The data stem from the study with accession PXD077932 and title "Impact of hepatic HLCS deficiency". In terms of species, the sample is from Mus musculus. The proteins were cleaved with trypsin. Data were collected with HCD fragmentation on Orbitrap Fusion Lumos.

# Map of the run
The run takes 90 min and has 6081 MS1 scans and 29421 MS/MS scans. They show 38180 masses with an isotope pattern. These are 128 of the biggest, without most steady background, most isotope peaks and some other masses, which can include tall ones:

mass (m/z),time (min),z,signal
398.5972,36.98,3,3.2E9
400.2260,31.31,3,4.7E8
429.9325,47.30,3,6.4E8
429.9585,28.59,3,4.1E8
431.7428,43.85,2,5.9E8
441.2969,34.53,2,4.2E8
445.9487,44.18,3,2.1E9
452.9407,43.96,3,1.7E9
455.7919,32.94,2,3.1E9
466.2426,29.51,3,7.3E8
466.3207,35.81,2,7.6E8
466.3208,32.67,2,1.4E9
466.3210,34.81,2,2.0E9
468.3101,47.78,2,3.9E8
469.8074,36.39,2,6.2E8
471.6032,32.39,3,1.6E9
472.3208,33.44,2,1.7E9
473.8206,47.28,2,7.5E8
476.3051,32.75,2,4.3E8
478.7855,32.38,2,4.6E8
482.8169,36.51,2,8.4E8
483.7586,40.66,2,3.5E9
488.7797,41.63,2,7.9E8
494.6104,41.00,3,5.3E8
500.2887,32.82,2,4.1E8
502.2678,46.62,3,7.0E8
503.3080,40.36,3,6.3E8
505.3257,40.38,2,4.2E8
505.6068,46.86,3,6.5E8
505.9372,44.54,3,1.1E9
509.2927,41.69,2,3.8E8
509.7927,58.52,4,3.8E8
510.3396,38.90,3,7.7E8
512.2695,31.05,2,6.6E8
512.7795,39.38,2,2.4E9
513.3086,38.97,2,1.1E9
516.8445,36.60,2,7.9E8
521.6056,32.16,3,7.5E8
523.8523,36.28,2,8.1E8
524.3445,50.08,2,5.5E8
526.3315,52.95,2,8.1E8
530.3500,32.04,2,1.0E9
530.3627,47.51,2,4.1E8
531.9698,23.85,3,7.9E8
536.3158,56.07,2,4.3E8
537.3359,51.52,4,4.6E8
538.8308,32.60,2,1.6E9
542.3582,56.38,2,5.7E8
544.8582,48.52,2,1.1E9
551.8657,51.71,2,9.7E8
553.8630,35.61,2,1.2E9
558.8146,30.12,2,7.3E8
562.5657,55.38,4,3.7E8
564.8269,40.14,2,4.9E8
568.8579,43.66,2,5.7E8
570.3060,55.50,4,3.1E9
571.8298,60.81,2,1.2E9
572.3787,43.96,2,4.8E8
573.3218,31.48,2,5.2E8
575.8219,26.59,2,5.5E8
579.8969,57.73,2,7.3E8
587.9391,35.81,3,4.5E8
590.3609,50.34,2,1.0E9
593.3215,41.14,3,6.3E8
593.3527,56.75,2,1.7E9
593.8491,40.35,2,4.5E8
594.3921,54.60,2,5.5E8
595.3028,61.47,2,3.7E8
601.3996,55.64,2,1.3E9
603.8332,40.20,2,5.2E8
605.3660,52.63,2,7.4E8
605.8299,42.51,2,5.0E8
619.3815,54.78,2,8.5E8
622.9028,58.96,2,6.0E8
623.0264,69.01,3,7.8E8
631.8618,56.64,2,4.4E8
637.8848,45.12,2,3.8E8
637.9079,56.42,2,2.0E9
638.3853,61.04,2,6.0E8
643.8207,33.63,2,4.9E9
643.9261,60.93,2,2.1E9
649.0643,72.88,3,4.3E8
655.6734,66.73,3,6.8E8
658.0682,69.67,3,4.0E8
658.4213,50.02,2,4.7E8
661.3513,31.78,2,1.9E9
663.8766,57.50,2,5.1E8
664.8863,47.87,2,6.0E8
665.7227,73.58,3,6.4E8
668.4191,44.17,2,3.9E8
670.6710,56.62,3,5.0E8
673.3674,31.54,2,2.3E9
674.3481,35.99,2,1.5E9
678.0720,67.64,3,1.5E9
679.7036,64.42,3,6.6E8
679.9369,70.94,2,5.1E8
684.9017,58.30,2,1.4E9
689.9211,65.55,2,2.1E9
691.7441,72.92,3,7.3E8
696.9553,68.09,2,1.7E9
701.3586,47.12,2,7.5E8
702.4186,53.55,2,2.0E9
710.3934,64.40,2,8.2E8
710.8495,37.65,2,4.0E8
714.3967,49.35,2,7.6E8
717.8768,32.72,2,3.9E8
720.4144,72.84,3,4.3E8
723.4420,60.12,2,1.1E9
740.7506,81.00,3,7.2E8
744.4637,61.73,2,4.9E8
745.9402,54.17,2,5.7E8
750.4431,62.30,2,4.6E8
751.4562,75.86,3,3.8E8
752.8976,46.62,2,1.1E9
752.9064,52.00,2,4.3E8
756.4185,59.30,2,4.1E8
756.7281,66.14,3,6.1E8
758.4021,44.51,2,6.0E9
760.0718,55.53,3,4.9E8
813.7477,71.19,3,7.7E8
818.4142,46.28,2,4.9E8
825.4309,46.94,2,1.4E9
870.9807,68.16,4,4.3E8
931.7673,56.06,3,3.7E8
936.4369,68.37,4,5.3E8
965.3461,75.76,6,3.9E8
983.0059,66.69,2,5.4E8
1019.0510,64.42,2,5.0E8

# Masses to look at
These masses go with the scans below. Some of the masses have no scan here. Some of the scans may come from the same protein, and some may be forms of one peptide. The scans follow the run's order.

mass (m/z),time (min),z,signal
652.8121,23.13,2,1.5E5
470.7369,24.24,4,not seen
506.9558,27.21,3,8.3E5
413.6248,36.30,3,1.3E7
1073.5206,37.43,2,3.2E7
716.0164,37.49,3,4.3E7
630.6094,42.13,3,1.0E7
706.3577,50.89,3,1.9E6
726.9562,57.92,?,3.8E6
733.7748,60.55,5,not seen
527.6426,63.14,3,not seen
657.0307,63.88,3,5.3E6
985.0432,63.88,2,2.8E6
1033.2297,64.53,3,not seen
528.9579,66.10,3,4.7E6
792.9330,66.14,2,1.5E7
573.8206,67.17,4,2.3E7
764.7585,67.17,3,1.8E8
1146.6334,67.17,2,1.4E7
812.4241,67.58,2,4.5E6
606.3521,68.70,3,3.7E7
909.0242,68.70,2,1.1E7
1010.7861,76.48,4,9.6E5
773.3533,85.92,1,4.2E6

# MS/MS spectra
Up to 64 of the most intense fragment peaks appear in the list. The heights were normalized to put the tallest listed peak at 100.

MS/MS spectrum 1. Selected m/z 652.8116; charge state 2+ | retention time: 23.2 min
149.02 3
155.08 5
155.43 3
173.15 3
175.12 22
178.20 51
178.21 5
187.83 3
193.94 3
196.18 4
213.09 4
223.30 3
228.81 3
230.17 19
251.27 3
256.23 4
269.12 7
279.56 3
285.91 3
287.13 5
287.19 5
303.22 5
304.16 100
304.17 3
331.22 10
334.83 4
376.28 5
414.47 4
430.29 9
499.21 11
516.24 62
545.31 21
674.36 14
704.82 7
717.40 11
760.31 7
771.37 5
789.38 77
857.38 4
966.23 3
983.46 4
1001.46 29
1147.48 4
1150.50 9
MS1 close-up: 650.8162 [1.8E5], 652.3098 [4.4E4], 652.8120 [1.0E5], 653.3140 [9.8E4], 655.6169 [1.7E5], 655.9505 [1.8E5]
Peptide call: [+229.1629]-TVDEDPDER - confident, 99%
Source protein: Cyclic AMP-dependent transcription factor ATF-7 (Atf7, Q8R0S1)
Explained peaks: y2 (304.16), b5 (789.38), y4 (516.24), b7 (1001.46), y1 (175.12), b3 (545.31), tag ion (230.17), b4 (674.36), y4-17 (499.21), b1 (331.22), b2 (430.29), y6 (760.31), y2-17 (287.13), b5-18 (771.37), a1 (303.22), DP internal (213.09)

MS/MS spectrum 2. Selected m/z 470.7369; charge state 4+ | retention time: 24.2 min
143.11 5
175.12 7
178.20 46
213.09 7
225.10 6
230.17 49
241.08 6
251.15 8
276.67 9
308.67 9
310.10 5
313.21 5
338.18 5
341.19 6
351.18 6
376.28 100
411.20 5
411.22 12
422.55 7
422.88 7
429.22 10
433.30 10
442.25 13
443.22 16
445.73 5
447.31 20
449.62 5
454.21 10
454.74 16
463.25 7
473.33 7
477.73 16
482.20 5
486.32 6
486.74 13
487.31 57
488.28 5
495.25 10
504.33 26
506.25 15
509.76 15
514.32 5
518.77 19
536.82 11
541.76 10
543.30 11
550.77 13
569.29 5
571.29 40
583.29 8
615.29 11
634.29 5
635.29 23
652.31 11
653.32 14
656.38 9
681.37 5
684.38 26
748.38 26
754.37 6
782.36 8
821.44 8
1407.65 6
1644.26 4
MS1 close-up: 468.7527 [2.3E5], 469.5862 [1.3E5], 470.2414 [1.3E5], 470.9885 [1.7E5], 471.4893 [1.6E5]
Peptide call: [+229.1629]-M[+15.9949]EELHSQEM[+15.9949]QK[+229.1629] - confident, 99%
Source protein: Splicing factor, proline- and glutamine-rich (Sfpq, Q8VIJ6)
Explained peaks: y1 (376.28), y2-17 (487.31), tag ion (230.17), b3-64 (571.29), b4 (748.38), b4-64 (684.38), y2 (504.33), b3 (635.29), b5^2+ (443.22), b6-18^2+ (477.73), y5^2+ (454.74), b2 (506.25), b6^2+ (486.74), b2-64 (442.25), b7^2+ (550.77), b8^2+ (615.29), b7-18^2+ (541.76), b5-64 (821.44), y2-18 (486.32), LHS internal (338.18), HSQE internal (482.20), y5-18^2+ (445.73)

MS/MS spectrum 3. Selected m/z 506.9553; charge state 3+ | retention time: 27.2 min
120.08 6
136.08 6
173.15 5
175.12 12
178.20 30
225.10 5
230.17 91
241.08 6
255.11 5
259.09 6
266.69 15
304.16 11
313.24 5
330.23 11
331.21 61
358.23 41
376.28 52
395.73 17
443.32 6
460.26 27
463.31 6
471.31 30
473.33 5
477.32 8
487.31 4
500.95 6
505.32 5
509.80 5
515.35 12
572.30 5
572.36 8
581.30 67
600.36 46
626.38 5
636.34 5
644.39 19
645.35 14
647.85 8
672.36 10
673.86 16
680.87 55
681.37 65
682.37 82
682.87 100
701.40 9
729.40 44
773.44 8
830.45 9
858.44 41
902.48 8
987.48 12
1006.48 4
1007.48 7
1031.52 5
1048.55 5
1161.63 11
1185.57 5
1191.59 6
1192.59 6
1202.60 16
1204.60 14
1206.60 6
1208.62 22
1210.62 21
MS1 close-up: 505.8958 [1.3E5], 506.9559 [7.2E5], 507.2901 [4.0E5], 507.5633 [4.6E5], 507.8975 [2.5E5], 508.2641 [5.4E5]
Peptide call: [+229.1629]-QLEEEERK[+229.1629] - confident, 99%
Source protein: M-phase phosphoprotein 6 (Mphosph6, Q9D1Q1)
Explained peaks: tag ion (230.17), y3^2+ (331.21), y1 (376.28), b3 (600.36), b4 (729.40), b1 (358.23), b5 (858.44), b2 (471.31), y5^2+ (460.26), y3-17 (644.39), y4^2+ (395.73), y2^2+ (266.69), y2-17 (515.35), b6 (987.48), a1 (330.23), y7 (1161.63), a5 (830.45), a4 (701.40), y4-17 (773.44), y5-17 (902.48), a3 (572.36), prec-18^3+ (500.95), a2 (443.32), y6-17 (1031.52), b7^2+ (572.30), y6 (1048.55)

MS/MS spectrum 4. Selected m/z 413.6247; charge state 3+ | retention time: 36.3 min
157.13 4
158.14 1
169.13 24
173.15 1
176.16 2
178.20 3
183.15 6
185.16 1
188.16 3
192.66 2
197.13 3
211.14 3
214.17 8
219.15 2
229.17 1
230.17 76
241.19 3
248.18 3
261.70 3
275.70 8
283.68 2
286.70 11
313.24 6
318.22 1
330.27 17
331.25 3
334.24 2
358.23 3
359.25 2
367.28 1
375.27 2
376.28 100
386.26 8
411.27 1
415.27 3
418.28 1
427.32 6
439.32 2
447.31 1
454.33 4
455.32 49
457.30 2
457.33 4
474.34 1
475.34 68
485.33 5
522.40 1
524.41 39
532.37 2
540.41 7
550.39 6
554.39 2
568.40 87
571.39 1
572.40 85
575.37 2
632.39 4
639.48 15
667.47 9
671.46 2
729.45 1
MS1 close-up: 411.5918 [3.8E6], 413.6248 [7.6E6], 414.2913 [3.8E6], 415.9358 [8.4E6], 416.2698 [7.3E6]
Peptide call: unknown

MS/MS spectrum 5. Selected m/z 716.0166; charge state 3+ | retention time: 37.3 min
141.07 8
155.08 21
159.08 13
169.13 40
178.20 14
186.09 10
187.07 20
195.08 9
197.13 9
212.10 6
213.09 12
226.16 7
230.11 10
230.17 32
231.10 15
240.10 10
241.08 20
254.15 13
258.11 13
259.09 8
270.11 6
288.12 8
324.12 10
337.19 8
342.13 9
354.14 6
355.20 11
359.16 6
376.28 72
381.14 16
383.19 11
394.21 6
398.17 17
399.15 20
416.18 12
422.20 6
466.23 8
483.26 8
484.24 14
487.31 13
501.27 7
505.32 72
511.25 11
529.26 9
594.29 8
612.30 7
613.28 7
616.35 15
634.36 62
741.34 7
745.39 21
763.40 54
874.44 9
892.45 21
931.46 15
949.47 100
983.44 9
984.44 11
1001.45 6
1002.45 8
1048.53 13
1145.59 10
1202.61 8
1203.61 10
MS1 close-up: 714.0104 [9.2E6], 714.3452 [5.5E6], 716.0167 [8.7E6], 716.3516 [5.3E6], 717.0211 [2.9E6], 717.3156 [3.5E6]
Peptide call: QETGITEGQGPVGEEEEK[+229.1629] - confident, 99%
Source protein: Density-regulated protein (Denr, Q9CQJ6)
Explained peaks: y6 (949.47), y2 (505.32), y1 (376.28), y3 (634.36), y4 (763.40), PV-28 internal (169.13), tag ion (230.17), y5 (892.45), GP internal (155.08), y4-18 (745.39), b2-17 (241.08), b4-17 (399.15), EG internal (187.07), b4-18 (398.17), y3-18 (616.35), y6-18 (931.46), ET internal (231.10), y2-18 (487.31), b2 (258.11), GPV internal (254.15), TG internal (159.08), y7 (1048.53), ET-18 internal (213.09), b4 (416.18), b5-18 (511.25), PVGE internal (383.19), y8 (1145.59), y9 isotope (1203.61), GQ internal (186.09), a2 (230.11), b2-18 (240.10), PV internal (197.13), b5 (529.26), y5-18 (874.44), b3-17 (342.13), b10-18 (983.44), EE internal (259.09), ETG internal (288.12), TG-18 internal (141.07), y9 (1202.61), y6-18^2+ (466.23), b7-18 (741.34), a5 (501.27), b6-17 (613.28), b6-18 (612.30), ETG-18 internal (270.11), b3 (359.16), b10 (1001.45)

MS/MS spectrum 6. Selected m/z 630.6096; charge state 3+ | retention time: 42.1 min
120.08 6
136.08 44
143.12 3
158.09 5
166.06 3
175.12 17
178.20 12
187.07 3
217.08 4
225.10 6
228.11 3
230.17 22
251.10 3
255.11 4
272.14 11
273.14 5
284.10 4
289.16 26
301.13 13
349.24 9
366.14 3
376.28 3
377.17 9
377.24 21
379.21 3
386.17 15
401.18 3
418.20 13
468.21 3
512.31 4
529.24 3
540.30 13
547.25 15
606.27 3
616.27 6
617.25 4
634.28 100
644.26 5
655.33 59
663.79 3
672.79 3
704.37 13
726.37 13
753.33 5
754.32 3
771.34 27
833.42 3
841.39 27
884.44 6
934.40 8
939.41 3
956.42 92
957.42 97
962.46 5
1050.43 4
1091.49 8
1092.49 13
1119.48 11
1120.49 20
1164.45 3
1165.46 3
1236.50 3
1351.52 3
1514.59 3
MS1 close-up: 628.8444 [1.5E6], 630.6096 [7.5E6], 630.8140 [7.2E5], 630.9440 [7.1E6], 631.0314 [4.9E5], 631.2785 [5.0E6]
Peptide call: [+229.1629]-FYDADDYHSEENR - confident, 99%
Source protein: Probable gluconokinase (Idnk, Q8R0J8)
Explained peaks: y5 (634.28), b6 isotope (957.42), b6 (956.42), b3 (655.33), immonium Y (136.08), y6 (771.34), b5 (841.39), y2 (289.16), tag ion (230.17), b1 (377.24), y1 (175.12), y4 (547.25), y6^2+ (386.17), y3 (418.20), b2 (540.30), b4 (726.37), YH internal (301.13), b7 (1119.48), y2-17 (272.14), y6-18^2+ (377.17), a1 (349.24), y7 (934.40), a7 (1091.49), y5-18 (616.27), HS internal (225.10), immonium F (120.08), y1-17 (158.09), y6-18 (753.33), YH-28 internal (273.14), y5-17 (617.25), SE internal (217.08), a2 (512.31), y9 isotope (1165.46), y9 (1164.45), y3-17 (401.18), DA internal (187.07), y4-18 (529.24)

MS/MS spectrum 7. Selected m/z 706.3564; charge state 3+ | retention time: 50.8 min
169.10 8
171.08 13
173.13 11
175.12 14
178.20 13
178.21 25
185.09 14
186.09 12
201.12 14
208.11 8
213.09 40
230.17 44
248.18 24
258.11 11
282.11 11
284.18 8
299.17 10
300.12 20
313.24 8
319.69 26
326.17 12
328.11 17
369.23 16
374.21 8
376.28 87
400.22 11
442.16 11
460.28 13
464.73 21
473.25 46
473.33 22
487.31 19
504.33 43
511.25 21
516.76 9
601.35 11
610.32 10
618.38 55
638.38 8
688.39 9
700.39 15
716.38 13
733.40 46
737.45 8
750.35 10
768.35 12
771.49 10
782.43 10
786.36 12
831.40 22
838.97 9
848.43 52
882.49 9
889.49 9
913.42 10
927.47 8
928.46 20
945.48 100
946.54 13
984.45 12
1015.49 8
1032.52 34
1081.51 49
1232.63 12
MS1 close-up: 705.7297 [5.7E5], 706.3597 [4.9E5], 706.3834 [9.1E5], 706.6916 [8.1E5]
Peptide call: TSSPDLGQVSLSPDDNQK[+229.1629] - confident, 99%
Source protein: Coagulation factor V (F5, O88783)
Explained peaks: y6 (945.48), y1 (376.28), y3 (618.38), y5 (848.43), y6^2+ (473.25), y4 (733.40), tag ion (230.17), y2 (504.33), PD internal (213.09), y7 (1032.52), y5-17 (831.40), y6-17^2+ (464.73), PDLGQ internal (511.25), y6-17 (928.46), SPD internal (300.12), y2-17 (487.31), PDD internal (328.11), SL internal (201.12), SP internal (185.09), b2-18 (171.08), y4-17 (716.38), PDL internal (326.17), y9 (1232.63), b8 (786.36), GQ internal (186.09), b8-18 (768.35), b3-18 (258.11), SL-28 internal (173.13), PDDN internal (442.16), y3-17 (601.35), SPD-18 internal (282.11), LGQ internal (299.17), PDLGQV internal (610.32), y7^2+ (516.76), y7-17 (1015.49), y6-18 (927.47)

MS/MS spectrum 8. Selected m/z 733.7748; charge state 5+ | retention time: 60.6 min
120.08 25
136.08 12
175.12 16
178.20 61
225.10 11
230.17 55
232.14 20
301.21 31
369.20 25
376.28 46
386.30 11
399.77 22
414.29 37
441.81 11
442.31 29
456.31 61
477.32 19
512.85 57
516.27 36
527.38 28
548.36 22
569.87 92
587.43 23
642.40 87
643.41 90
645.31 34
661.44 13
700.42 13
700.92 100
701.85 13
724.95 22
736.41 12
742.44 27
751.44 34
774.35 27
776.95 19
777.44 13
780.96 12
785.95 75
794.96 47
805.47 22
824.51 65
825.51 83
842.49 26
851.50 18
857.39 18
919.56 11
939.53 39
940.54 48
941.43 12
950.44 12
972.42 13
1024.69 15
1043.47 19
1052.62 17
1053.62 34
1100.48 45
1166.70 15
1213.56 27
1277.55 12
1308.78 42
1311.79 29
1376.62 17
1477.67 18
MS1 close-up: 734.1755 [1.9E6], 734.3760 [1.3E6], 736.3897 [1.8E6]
Peptide call: [+229.1629]-K[+229.1629]PNIINFDTSLPTSHTYLGADM[+15.9949]EEFHGR - confident, 99%
Source protein: Protein cereblon (Crbn, Q8C7D2)
Explained peaks: b8^2+ (700.92), b6^2+ (569.87), b7^2+ (643.41), b10-18^2+ (785.95), b4^2+ (456.31), b5^2+ (512.85), tag ion (230.17), b10^2+ (794.96), y10-64 (1100.48), y4 (516.27), b9^2+ (751.44), y5 (645.31), y11-64 (1213.56), y6 (774.35), b9-18^2+ (742.44), b11-18^2+ (842.49), immonium F (120.08), y3 (369.20), b1 (587.43), b3^2+ (399.77), y2 (232.14), y7-64 (857.39), y13-64 (1477.67), b11^2+ (851.50), y12-64 (1376.62), y1 (175.12), b5 (1024.69), y8-64 (972.42), y11 (1277.55), immonium Y (136.08), SH internal (225.10)

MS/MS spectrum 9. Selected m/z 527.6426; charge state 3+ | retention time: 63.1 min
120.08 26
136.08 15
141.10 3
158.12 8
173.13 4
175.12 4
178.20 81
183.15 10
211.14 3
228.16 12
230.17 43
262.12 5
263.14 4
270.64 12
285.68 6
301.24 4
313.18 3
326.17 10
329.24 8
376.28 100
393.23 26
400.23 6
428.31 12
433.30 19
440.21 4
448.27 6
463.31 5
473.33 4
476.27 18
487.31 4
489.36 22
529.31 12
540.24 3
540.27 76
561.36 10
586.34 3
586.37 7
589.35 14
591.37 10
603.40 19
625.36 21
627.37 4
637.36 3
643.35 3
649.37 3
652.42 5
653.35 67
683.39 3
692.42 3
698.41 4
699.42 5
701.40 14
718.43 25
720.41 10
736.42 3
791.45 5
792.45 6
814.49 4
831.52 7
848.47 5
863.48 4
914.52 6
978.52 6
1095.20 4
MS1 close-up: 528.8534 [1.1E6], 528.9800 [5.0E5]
Peptide call: [+229.1629]-YM[+15.9949]LPLDNLK[+229.1629] - confident, 99%
Source protein: Dynamin-2 (Dnm2, P39054) (or a close relative)
Explained peaks: y1 (376.28), b2 (540.27), b3 (653.35), tag ion (230.17), b1 (393.23), y4 (718.43), y2 (489.36), a3 (625.36), y3 (603.40), b2-64 (476.27), immonium Y (136.08), y4-17 (701.40), b3-64 (589.35), PLD internal (326.17), LP-28 internal (183.15), y5 (831.52), y3-17 (586.37), b6-64 (914.52), b6 (978.52), b5 (863.48), PLDN internal (440.21), y5-17 (814.49), y8-17^2+ (586.34), LP internal (211.14)

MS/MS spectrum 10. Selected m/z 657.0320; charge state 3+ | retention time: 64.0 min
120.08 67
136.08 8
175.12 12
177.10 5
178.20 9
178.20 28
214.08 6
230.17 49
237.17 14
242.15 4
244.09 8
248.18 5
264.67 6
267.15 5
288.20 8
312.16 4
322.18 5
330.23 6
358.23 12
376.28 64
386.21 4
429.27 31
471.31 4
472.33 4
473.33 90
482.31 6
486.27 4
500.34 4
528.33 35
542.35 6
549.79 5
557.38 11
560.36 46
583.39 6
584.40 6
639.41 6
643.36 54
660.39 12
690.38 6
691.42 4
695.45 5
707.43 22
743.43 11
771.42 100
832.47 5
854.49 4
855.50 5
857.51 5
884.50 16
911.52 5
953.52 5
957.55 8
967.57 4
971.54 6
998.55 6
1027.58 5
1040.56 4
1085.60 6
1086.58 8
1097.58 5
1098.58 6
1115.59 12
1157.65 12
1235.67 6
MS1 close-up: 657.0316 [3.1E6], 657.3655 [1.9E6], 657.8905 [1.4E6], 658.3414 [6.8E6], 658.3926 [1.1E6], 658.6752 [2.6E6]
Peptide call: [+229.1629]-QAVDQISSGFFSPK[+229.1629] - confident, 99%
Source protein: Glycogen phosphorylase, brain form (Pygb, Q8CI94)
Explained peaks: b5 (771.42), y2 (473.33), immonium F (120.08), y1 (376.28), b4 (643.36), tag ion (230.17), y3 (560.36), b3 (528.33), b2 (429.27), y4 (707.43), b6 (884.50), y2^2+ (237.17), b9 (1115.59), b1 (358.23), a5 (743.43), DQ internal (244.09), a1 (330.23), b7 (971.54), y3-18 (542.35), y7 (998.55), b9-18 isotope (1098.58), y6 (911.52), b9-18 (1097.58), y5 isotope (855.50), b7-18 (953.52), y5 (854.49), b8-18 (1040.56), QI internal (242.15), a3 (500.34)

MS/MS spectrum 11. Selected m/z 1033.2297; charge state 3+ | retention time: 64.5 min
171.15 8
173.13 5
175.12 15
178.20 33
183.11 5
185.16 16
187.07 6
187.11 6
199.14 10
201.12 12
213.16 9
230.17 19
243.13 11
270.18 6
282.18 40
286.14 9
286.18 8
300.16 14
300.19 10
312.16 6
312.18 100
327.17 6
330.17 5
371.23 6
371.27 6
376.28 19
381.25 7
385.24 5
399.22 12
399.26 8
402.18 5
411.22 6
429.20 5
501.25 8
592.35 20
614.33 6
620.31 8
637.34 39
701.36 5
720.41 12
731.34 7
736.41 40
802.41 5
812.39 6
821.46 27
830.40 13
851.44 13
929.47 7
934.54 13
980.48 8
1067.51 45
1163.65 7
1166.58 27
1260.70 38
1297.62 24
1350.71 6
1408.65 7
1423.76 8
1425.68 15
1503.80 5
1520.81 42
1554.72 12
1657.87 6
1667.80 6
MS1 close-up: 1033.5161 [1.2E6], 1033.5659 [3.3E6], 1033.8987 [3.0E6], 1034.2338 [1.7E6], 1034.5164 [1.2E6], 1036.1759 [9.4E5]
Peptide call: ISVVVETVYTHVLHPYPTQITQSEK[+229.1629] - confident, 99%
Source protein: Dolichyl-diphosphooligosaccharide--protein glycosyltransferase subunit 1 (Rpn1, Q91YQ5)
Explained peaks: y11 (1520.81), b3-18 (282.18), y9 (1260.70), y5 (821.46), y3 (592.35), y1 (376.28), tag ion (230.17), y6 (934.54), y4 (720.41), b2 (201.12), b3 (300.19), SVV internal (286.18), b4 (399.26), VYTH internal (501.25), y10 (1423.76), y8 (1163.65), b4-18 (381.25), a4 (371.27), y12 (1657.87), VET-18 internal (312.16), PTQ internal (327.17), YTH internal (402.18), b2-18 (183.11), a2 (173.13), VET internal (330.17), SVVV internal (385.24), y11-17 (1503.80)

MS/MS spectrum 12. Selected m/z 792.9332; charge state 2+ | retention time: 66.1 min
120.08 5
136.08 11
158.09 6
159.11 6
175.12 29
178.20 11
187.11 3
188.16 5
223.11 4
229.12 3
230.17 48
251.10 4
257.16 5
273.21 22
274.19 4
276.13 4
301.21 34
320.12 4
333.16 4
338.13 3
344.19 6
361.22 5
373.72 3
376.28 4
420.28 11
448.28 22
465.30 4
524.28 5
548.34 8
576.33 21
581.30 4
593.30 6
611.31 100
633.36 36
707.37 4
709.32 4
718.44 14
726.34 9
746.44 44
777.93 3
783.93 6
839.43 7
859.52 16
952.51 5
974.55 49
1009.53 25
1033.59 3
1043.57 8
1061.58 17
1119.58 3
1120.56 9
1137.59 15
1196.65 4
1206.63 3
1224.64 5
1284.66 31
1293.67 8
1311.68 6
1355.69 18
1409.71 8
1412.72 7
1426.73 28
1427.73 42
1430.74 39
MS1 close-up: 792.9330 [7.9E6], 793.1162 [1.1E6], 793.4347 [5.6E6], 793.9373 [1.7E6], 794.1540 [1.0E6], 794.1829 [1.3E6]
Peptide call: [+229.1629]-AFQGLLDSYSVR - confident, 99%
Source protein: Nicotinate phosphoribosyltransferase (Naprt, Q8CC86)
Explained peaks: y5 (611.31), b7 (974.55), tag ion (230.17), b5 (746.44), b4 (633.36), b1 (301.21), y11 (1284.66), y1 (175.12), y9 (1009.53), a1 (273.21), b2 (448.28), b3 (576.33), b8 (1061.58), b6 (859.52), y10 (1137.59), a5 (718.44), a2 (420.28), immonium Y (136.08), y6 (726.34), y10-17 (1120.56), b8-18 (1043.57), b10-18 (1293.67), a3 (548.34), y7 (839.43), y5-18 (593.30), y3-17 (344.19), SV-28 internal (159.11), prec-18^2+ (783.93), y1-17 (158.09), b10 (1311.68), y8 (952.51), y2-17 (257.16), immonium F (120.08), y3 (361.22), y4 (524.28), b9 (1224.64), a9 (1196.65), FQG internal (333.16), FQ internal (276.13), SYS-18 internal (320.12), y2 (274.19), SY internal (251.10), SY-28 internal (223.11), y6-17 (709.32), y10-18 (1119.58), SYS internal (338.13), b9-18 (1206.63), a8 (1033.59), SV internal (187.11), LD internal (229.12)

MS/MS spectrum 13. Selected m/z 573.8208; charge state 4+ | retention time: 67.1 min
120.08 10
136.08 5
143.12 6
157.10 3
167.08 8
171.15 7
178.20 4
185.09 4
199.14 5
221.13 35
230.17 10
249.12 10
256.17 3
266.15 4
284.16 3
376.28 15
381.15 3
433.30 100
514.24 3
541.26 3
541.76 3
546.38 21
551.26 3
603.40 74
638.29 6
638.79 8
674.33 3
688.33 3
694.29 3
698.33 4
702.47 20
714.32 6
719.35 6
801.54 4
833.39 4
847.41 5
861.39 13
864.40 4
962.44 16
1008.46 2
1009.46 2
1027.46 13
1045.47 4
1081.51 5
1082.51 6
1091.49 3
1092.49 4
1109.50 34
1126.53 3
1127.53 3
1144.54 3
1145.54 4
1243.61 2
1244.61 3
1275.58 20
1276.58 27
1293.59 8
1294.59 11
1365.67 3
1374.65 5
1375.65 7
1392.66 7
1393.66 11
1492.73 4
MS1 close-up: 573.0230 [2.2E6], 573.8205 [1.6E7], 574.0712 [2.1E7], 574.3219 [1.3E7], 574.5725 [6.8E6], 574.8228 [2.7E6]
Peptide call: TFYGLHQDFPSVVVVGLGK[+229.1629] - confident, 99%
Source protein: Cytosol aminopeptidase (Lap3, Q9CPY7)
Explained peaks: y2 (433.30), y4 (603.40), a2 (221.13), b9 (1109.50), b11-18 isotope (1276.58), y3 (546.38), b11-18 (1275.58), y5 (702.47), b8 (962.44), y1 (376.28), b11 isotope (1294.59), b12 isotope (1393.66), tag ion (230.17), immonium F (120.08), b2 (249.12), PS-18 internal (167.08), b11-18^2+ isotope (638.79), b11 (1293.59), b12-18 isotope (1375.65), VV-28 internal (171.15), b12 (1392.66), a9 isotope (1082.51), b6 (719.35), b11-18^2+ (638.29), a9 (1081.51), b7 (847.41), immonium Y (136.08), VV internal (199.14), b12-18 (1374.65), y6 (801.54), PS internal (185.09), PSV-18 internal (266.15), b9-18 isotope (1092.49), VVG internal (256.17), b9-18 (1091.49), HQD internal (381.15), VG internal (157.10), PSV internal (284.16)

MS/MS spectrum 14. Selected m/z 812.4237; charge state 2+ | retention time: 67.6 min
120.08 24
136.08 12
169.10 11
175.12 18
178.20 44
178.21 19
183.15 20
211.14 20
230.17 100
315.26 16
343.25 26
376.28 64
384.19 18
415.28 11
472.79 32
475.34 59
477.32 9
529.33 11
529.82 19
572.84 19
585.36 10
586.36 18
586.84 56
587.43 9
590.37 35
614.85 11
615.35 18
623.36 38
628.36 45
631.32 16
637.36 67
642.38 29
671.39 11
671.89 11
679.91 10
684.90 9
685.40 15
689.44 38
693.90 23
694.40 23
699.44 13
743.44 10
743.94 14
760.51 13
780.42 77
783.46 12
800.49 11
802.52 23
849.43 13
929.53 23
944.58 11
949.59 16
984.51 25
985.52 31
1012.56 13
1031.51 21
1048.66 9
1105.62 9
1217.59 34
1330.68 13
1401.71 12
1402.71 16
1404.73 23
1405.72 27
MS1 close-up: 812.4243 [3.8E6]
Peptide call: [+229.1629]-LWGLTEM[+15.9949]FPER - probable, 85%
Source protein: Mitochondrial import receptor subunit TOM22 homolog (Tomm22, Q9CPQ3)
Explained peaks: tag ion (230.17), prec-64^2+ (780.42), y10-64 (1217.59), b1 (343.25), immonium F (120.08), b6 (929.53), y9-64 (1031.51), y1 (175.12), y3-17 (384.19), b3 (586.36), y5-64 (631.32), a1 (315.26), b4 (699.44), b7-64 (1012.56), b5 (800.49), b2 (529.33)

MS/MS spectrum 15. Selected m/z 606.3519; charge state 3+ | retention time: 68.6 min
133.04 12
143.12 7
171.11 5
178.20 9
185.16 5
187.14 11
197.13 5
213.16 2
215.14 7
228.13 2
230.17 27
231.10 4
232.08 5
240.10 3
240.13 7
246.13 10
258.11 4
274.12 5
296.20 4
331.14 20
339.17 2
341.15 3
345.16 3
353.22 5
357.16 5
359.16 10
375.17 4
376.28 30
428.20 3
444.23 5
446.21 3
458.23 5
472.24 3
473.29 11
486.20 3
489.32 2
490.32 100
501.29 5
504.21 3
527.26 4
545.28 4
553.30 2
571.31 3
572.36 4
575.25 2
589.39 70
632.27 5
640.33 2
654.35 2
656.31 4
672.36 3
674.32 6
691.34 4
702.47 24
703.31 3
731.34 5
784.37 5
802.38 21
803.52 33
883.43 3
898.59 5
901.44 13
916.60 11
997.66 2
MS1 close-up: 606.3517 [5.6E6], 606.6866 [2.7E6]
Peptide call: VAC[+57.0215]ITEQVLTLVNK[+229.1629] - confident, 99%
Source protein: Dolichyl-diphosphooligosaccharide--protein glycosyltransferase subunit 1 (Rpn1, Q91YQ5)
Explained peaks: y2 (490.32), y3 (589.39), y5 (803.52), y1 (376.28), tag ion (230.17), y4 (702.47), b7 (802.38), b3 (331.14), b8 (901.44), immonium C(cam) (133.04), y2-17 (473.29), y6 (916.60), IT-28 internal (187.14), TEQ internal (359.16), C[+57.0215]I-28 internal (246.13), IT internal (215.14), a2 (143.12), b6 (674.32), IT-18 internal (197.13), b4 (444.23), y6-18 (898.59), TEQV internal (458.23), AC[+57.0215] internal (232.08), C[+57.0215]I internal (274.12), C[+57.0215]IT-18 internal (357.16), VL-28 internal (185.16), b2 (171.11), b7-18 (784.37), b6-18 (656.31), b5-18 (527.26), TE internal (231.10), EQ internal (258.11), b5 (545.28), C[+57.0215]IT internal (375.17), b8-18 (883.43), ITEQ internal (472.24), AC[+57.0215]I internal (345.16), EQ-18 internal (240.10), C[+57.0215]ITE internal (504.21), TEQ-18 internal (341.15), AC[+57.0215]IT internal (446.21), y7-18 (997.66), VL internal (213.16), QV internal (228.13)

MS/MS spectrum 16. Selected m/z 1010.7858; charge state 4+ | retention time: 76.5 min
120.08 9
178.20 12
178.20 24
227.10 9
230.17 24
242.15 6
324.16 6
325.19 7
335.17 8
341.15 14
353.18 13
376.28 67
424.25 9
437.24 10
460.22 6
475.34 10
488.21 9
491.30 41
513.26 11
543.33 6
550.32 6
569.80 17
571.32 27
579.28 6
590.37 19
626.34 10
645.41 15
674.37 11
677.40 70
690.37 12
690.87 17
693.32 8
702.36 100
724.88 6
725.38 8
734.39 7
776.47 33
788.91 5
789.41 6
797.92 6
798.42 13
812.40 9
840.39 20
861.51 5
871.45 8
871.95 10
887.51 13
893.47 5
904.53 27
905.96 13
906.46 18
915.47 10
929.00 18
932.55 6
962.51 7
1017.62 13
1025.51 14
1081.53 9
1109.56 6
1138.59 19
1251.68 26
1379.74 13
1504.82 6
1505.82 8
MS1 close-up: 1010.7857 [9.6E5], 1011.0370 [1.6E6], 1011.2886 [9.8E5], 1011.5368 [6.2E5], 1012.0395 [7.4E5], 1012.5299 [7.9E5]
Peptide call: [+229.1629]-GHFMPPELLQSQFSILEPPSAPENFIQVSVDK[+229.1629] - confident, 99%
Source protein: Probable gluconokinase (Idnk, Q8R0J8)
Explained peaks: b4 (702.36), y4 (677.40), y1 (376.28), y2 (491.30), y5 (776.47), b3 (571.32), y6 (904.53), b9 (1251.68), tag ion (230.17), y3 (590.37), b8 (1138.59), y15^2+ (929.00), b14-18^2+ isotope (906.46), b10^2+ isotope (690.87), b8^2+ (569.80), PEN internal (341.15), b7 (1025.51), y6-17 (887.51), b10 (1379.74), y7 (1017.62), b14-18^2+ (905.96), PPSA internal (353.18), b10^2+ (690.37), a4 (674.37), b7^2+ (513.26), b9^2+ (626.34), b13^2+ isotope (871.95), PPEL internal (437.24), immonium F (120.08), PE internal (227.10), PENF internal (488.21), b2 (424.25), y11 isotope (1505.82), b13^2+ (871.45), b11-18^2+ isotope (725.38), b15-18^2+ (962.51), y11 (1504.82), b11-18^2+ (724.88), PPE internal (324.16), b12^2+ (797.92), PPELL internal (550.32), PPSAPE internal (579.28), b12-17^2+ (789.41), LQ internal (242.15), a3 (543.33), b12-18^2+ (788.91)

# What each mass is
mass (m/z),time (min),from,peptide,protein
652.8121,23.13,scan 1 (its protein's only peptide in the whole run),[+229.1629]-TVDEDPDER,Atf7 (rests on one peptide)
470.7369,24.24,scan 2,[+229.1629]-M[+15.9949]EELHSQEM[+15.9949]QK[+229.1629],Sfpq
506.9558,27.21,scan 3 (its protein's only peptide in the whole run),[+229.1629]-QLEEEERK[+229.1629],Mphosph6 (rests on one peptide)
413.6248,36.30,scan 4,unlabelled,-
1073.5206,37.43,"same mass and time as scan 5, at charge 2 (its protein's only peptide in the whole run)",QETGITEGQGPVGEEEEK[+229.1629],Denr (rests on one peptide)
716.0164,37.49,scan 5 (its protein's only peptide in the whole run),QETGITEGQGPVGEEEEK[+229.1629],Denr (rests on one peptide)
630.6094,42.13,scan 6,[+229.1629]-FYDADDYHSEENR,Idnk
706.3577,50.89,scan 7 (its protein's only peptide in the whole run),TSSPDLGQVSLSPDDNQK[+229.1629],F5 (rests on one peptide)
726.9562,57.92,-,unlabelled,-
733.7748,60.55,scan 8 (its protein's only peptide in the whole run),[+229.1629]-K[+229.1629]PNIINFDTSLPTSHTYLGADM[+15.9949]EEFHGR,Crbn (rests on one peptide)
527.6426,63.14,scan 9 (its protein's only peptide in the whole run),[+229.1629]-YM[+15.9949]LPLDNLK[+229.1629],Dnm2 (or a close relative) (rests on one peptide)
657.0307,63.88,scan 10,[+229.1629]-QAVDQISSGFFSPK[+229.1629],Pygb
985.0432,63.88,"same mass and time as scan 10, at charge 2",[+229.1629]-QAVDQISSGFFSPK[+229.1629],Pygb
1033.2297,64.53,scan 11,ISVVVETVYTHVLHPYPTQITQSEK[+229.1629],Rpn1
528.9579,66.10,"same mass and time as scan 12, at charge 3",[+229.1629]-AFQGLLDSYSVR,Naprt
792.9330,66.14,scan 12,[+229.1629]-AFQGLLDSYSVR,Naprt
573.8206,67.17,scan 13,TFYGLHQDFPSVVVVGLGK[+229.1629],Lap3
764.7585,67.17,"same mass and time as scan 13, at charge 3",TFYGLHQDFPSVVVVGLGK[+229.1629],Lap3
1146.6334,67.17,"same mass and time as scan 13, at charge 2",TFYGLHQDFPSVVVVGLGK[+229.1629],Lap3
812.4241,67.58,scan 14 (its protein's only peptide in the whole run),[+229.1629]-LWGLTEM[+15.9949]FPER,Tomm22 (rests on one peptide)
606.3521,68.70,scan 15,VAC[+57.0215]ITEQVLTLVNK[+229.1629],Rpn1
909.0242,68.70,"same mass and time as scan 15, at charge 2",VAC[+57.0215]ITEQVLTLVNK[+229.1629],Rpn1
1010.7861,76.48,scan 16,[+229.1629]-GHFMPPELLQSQFSILEPPSAPENFIQVSVDK[+229.1629],Idnk
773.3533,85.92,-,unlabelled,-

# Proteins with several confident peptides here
- Scans 6 and 16: 2 peptides of Probable gluconokinase (Idnk, Q8R0J8). These scans cover residues 32-44 and 139-170 of its 184 residues.
- Scans 11 and 15: 2 peptides of Dolichyl-diphosphooligosaccharide--protein glycosyltransferase subunit 1 (Rpn1, Q91YQ5). These scans cover residues 128-152 and 476-489 of its 608 residues.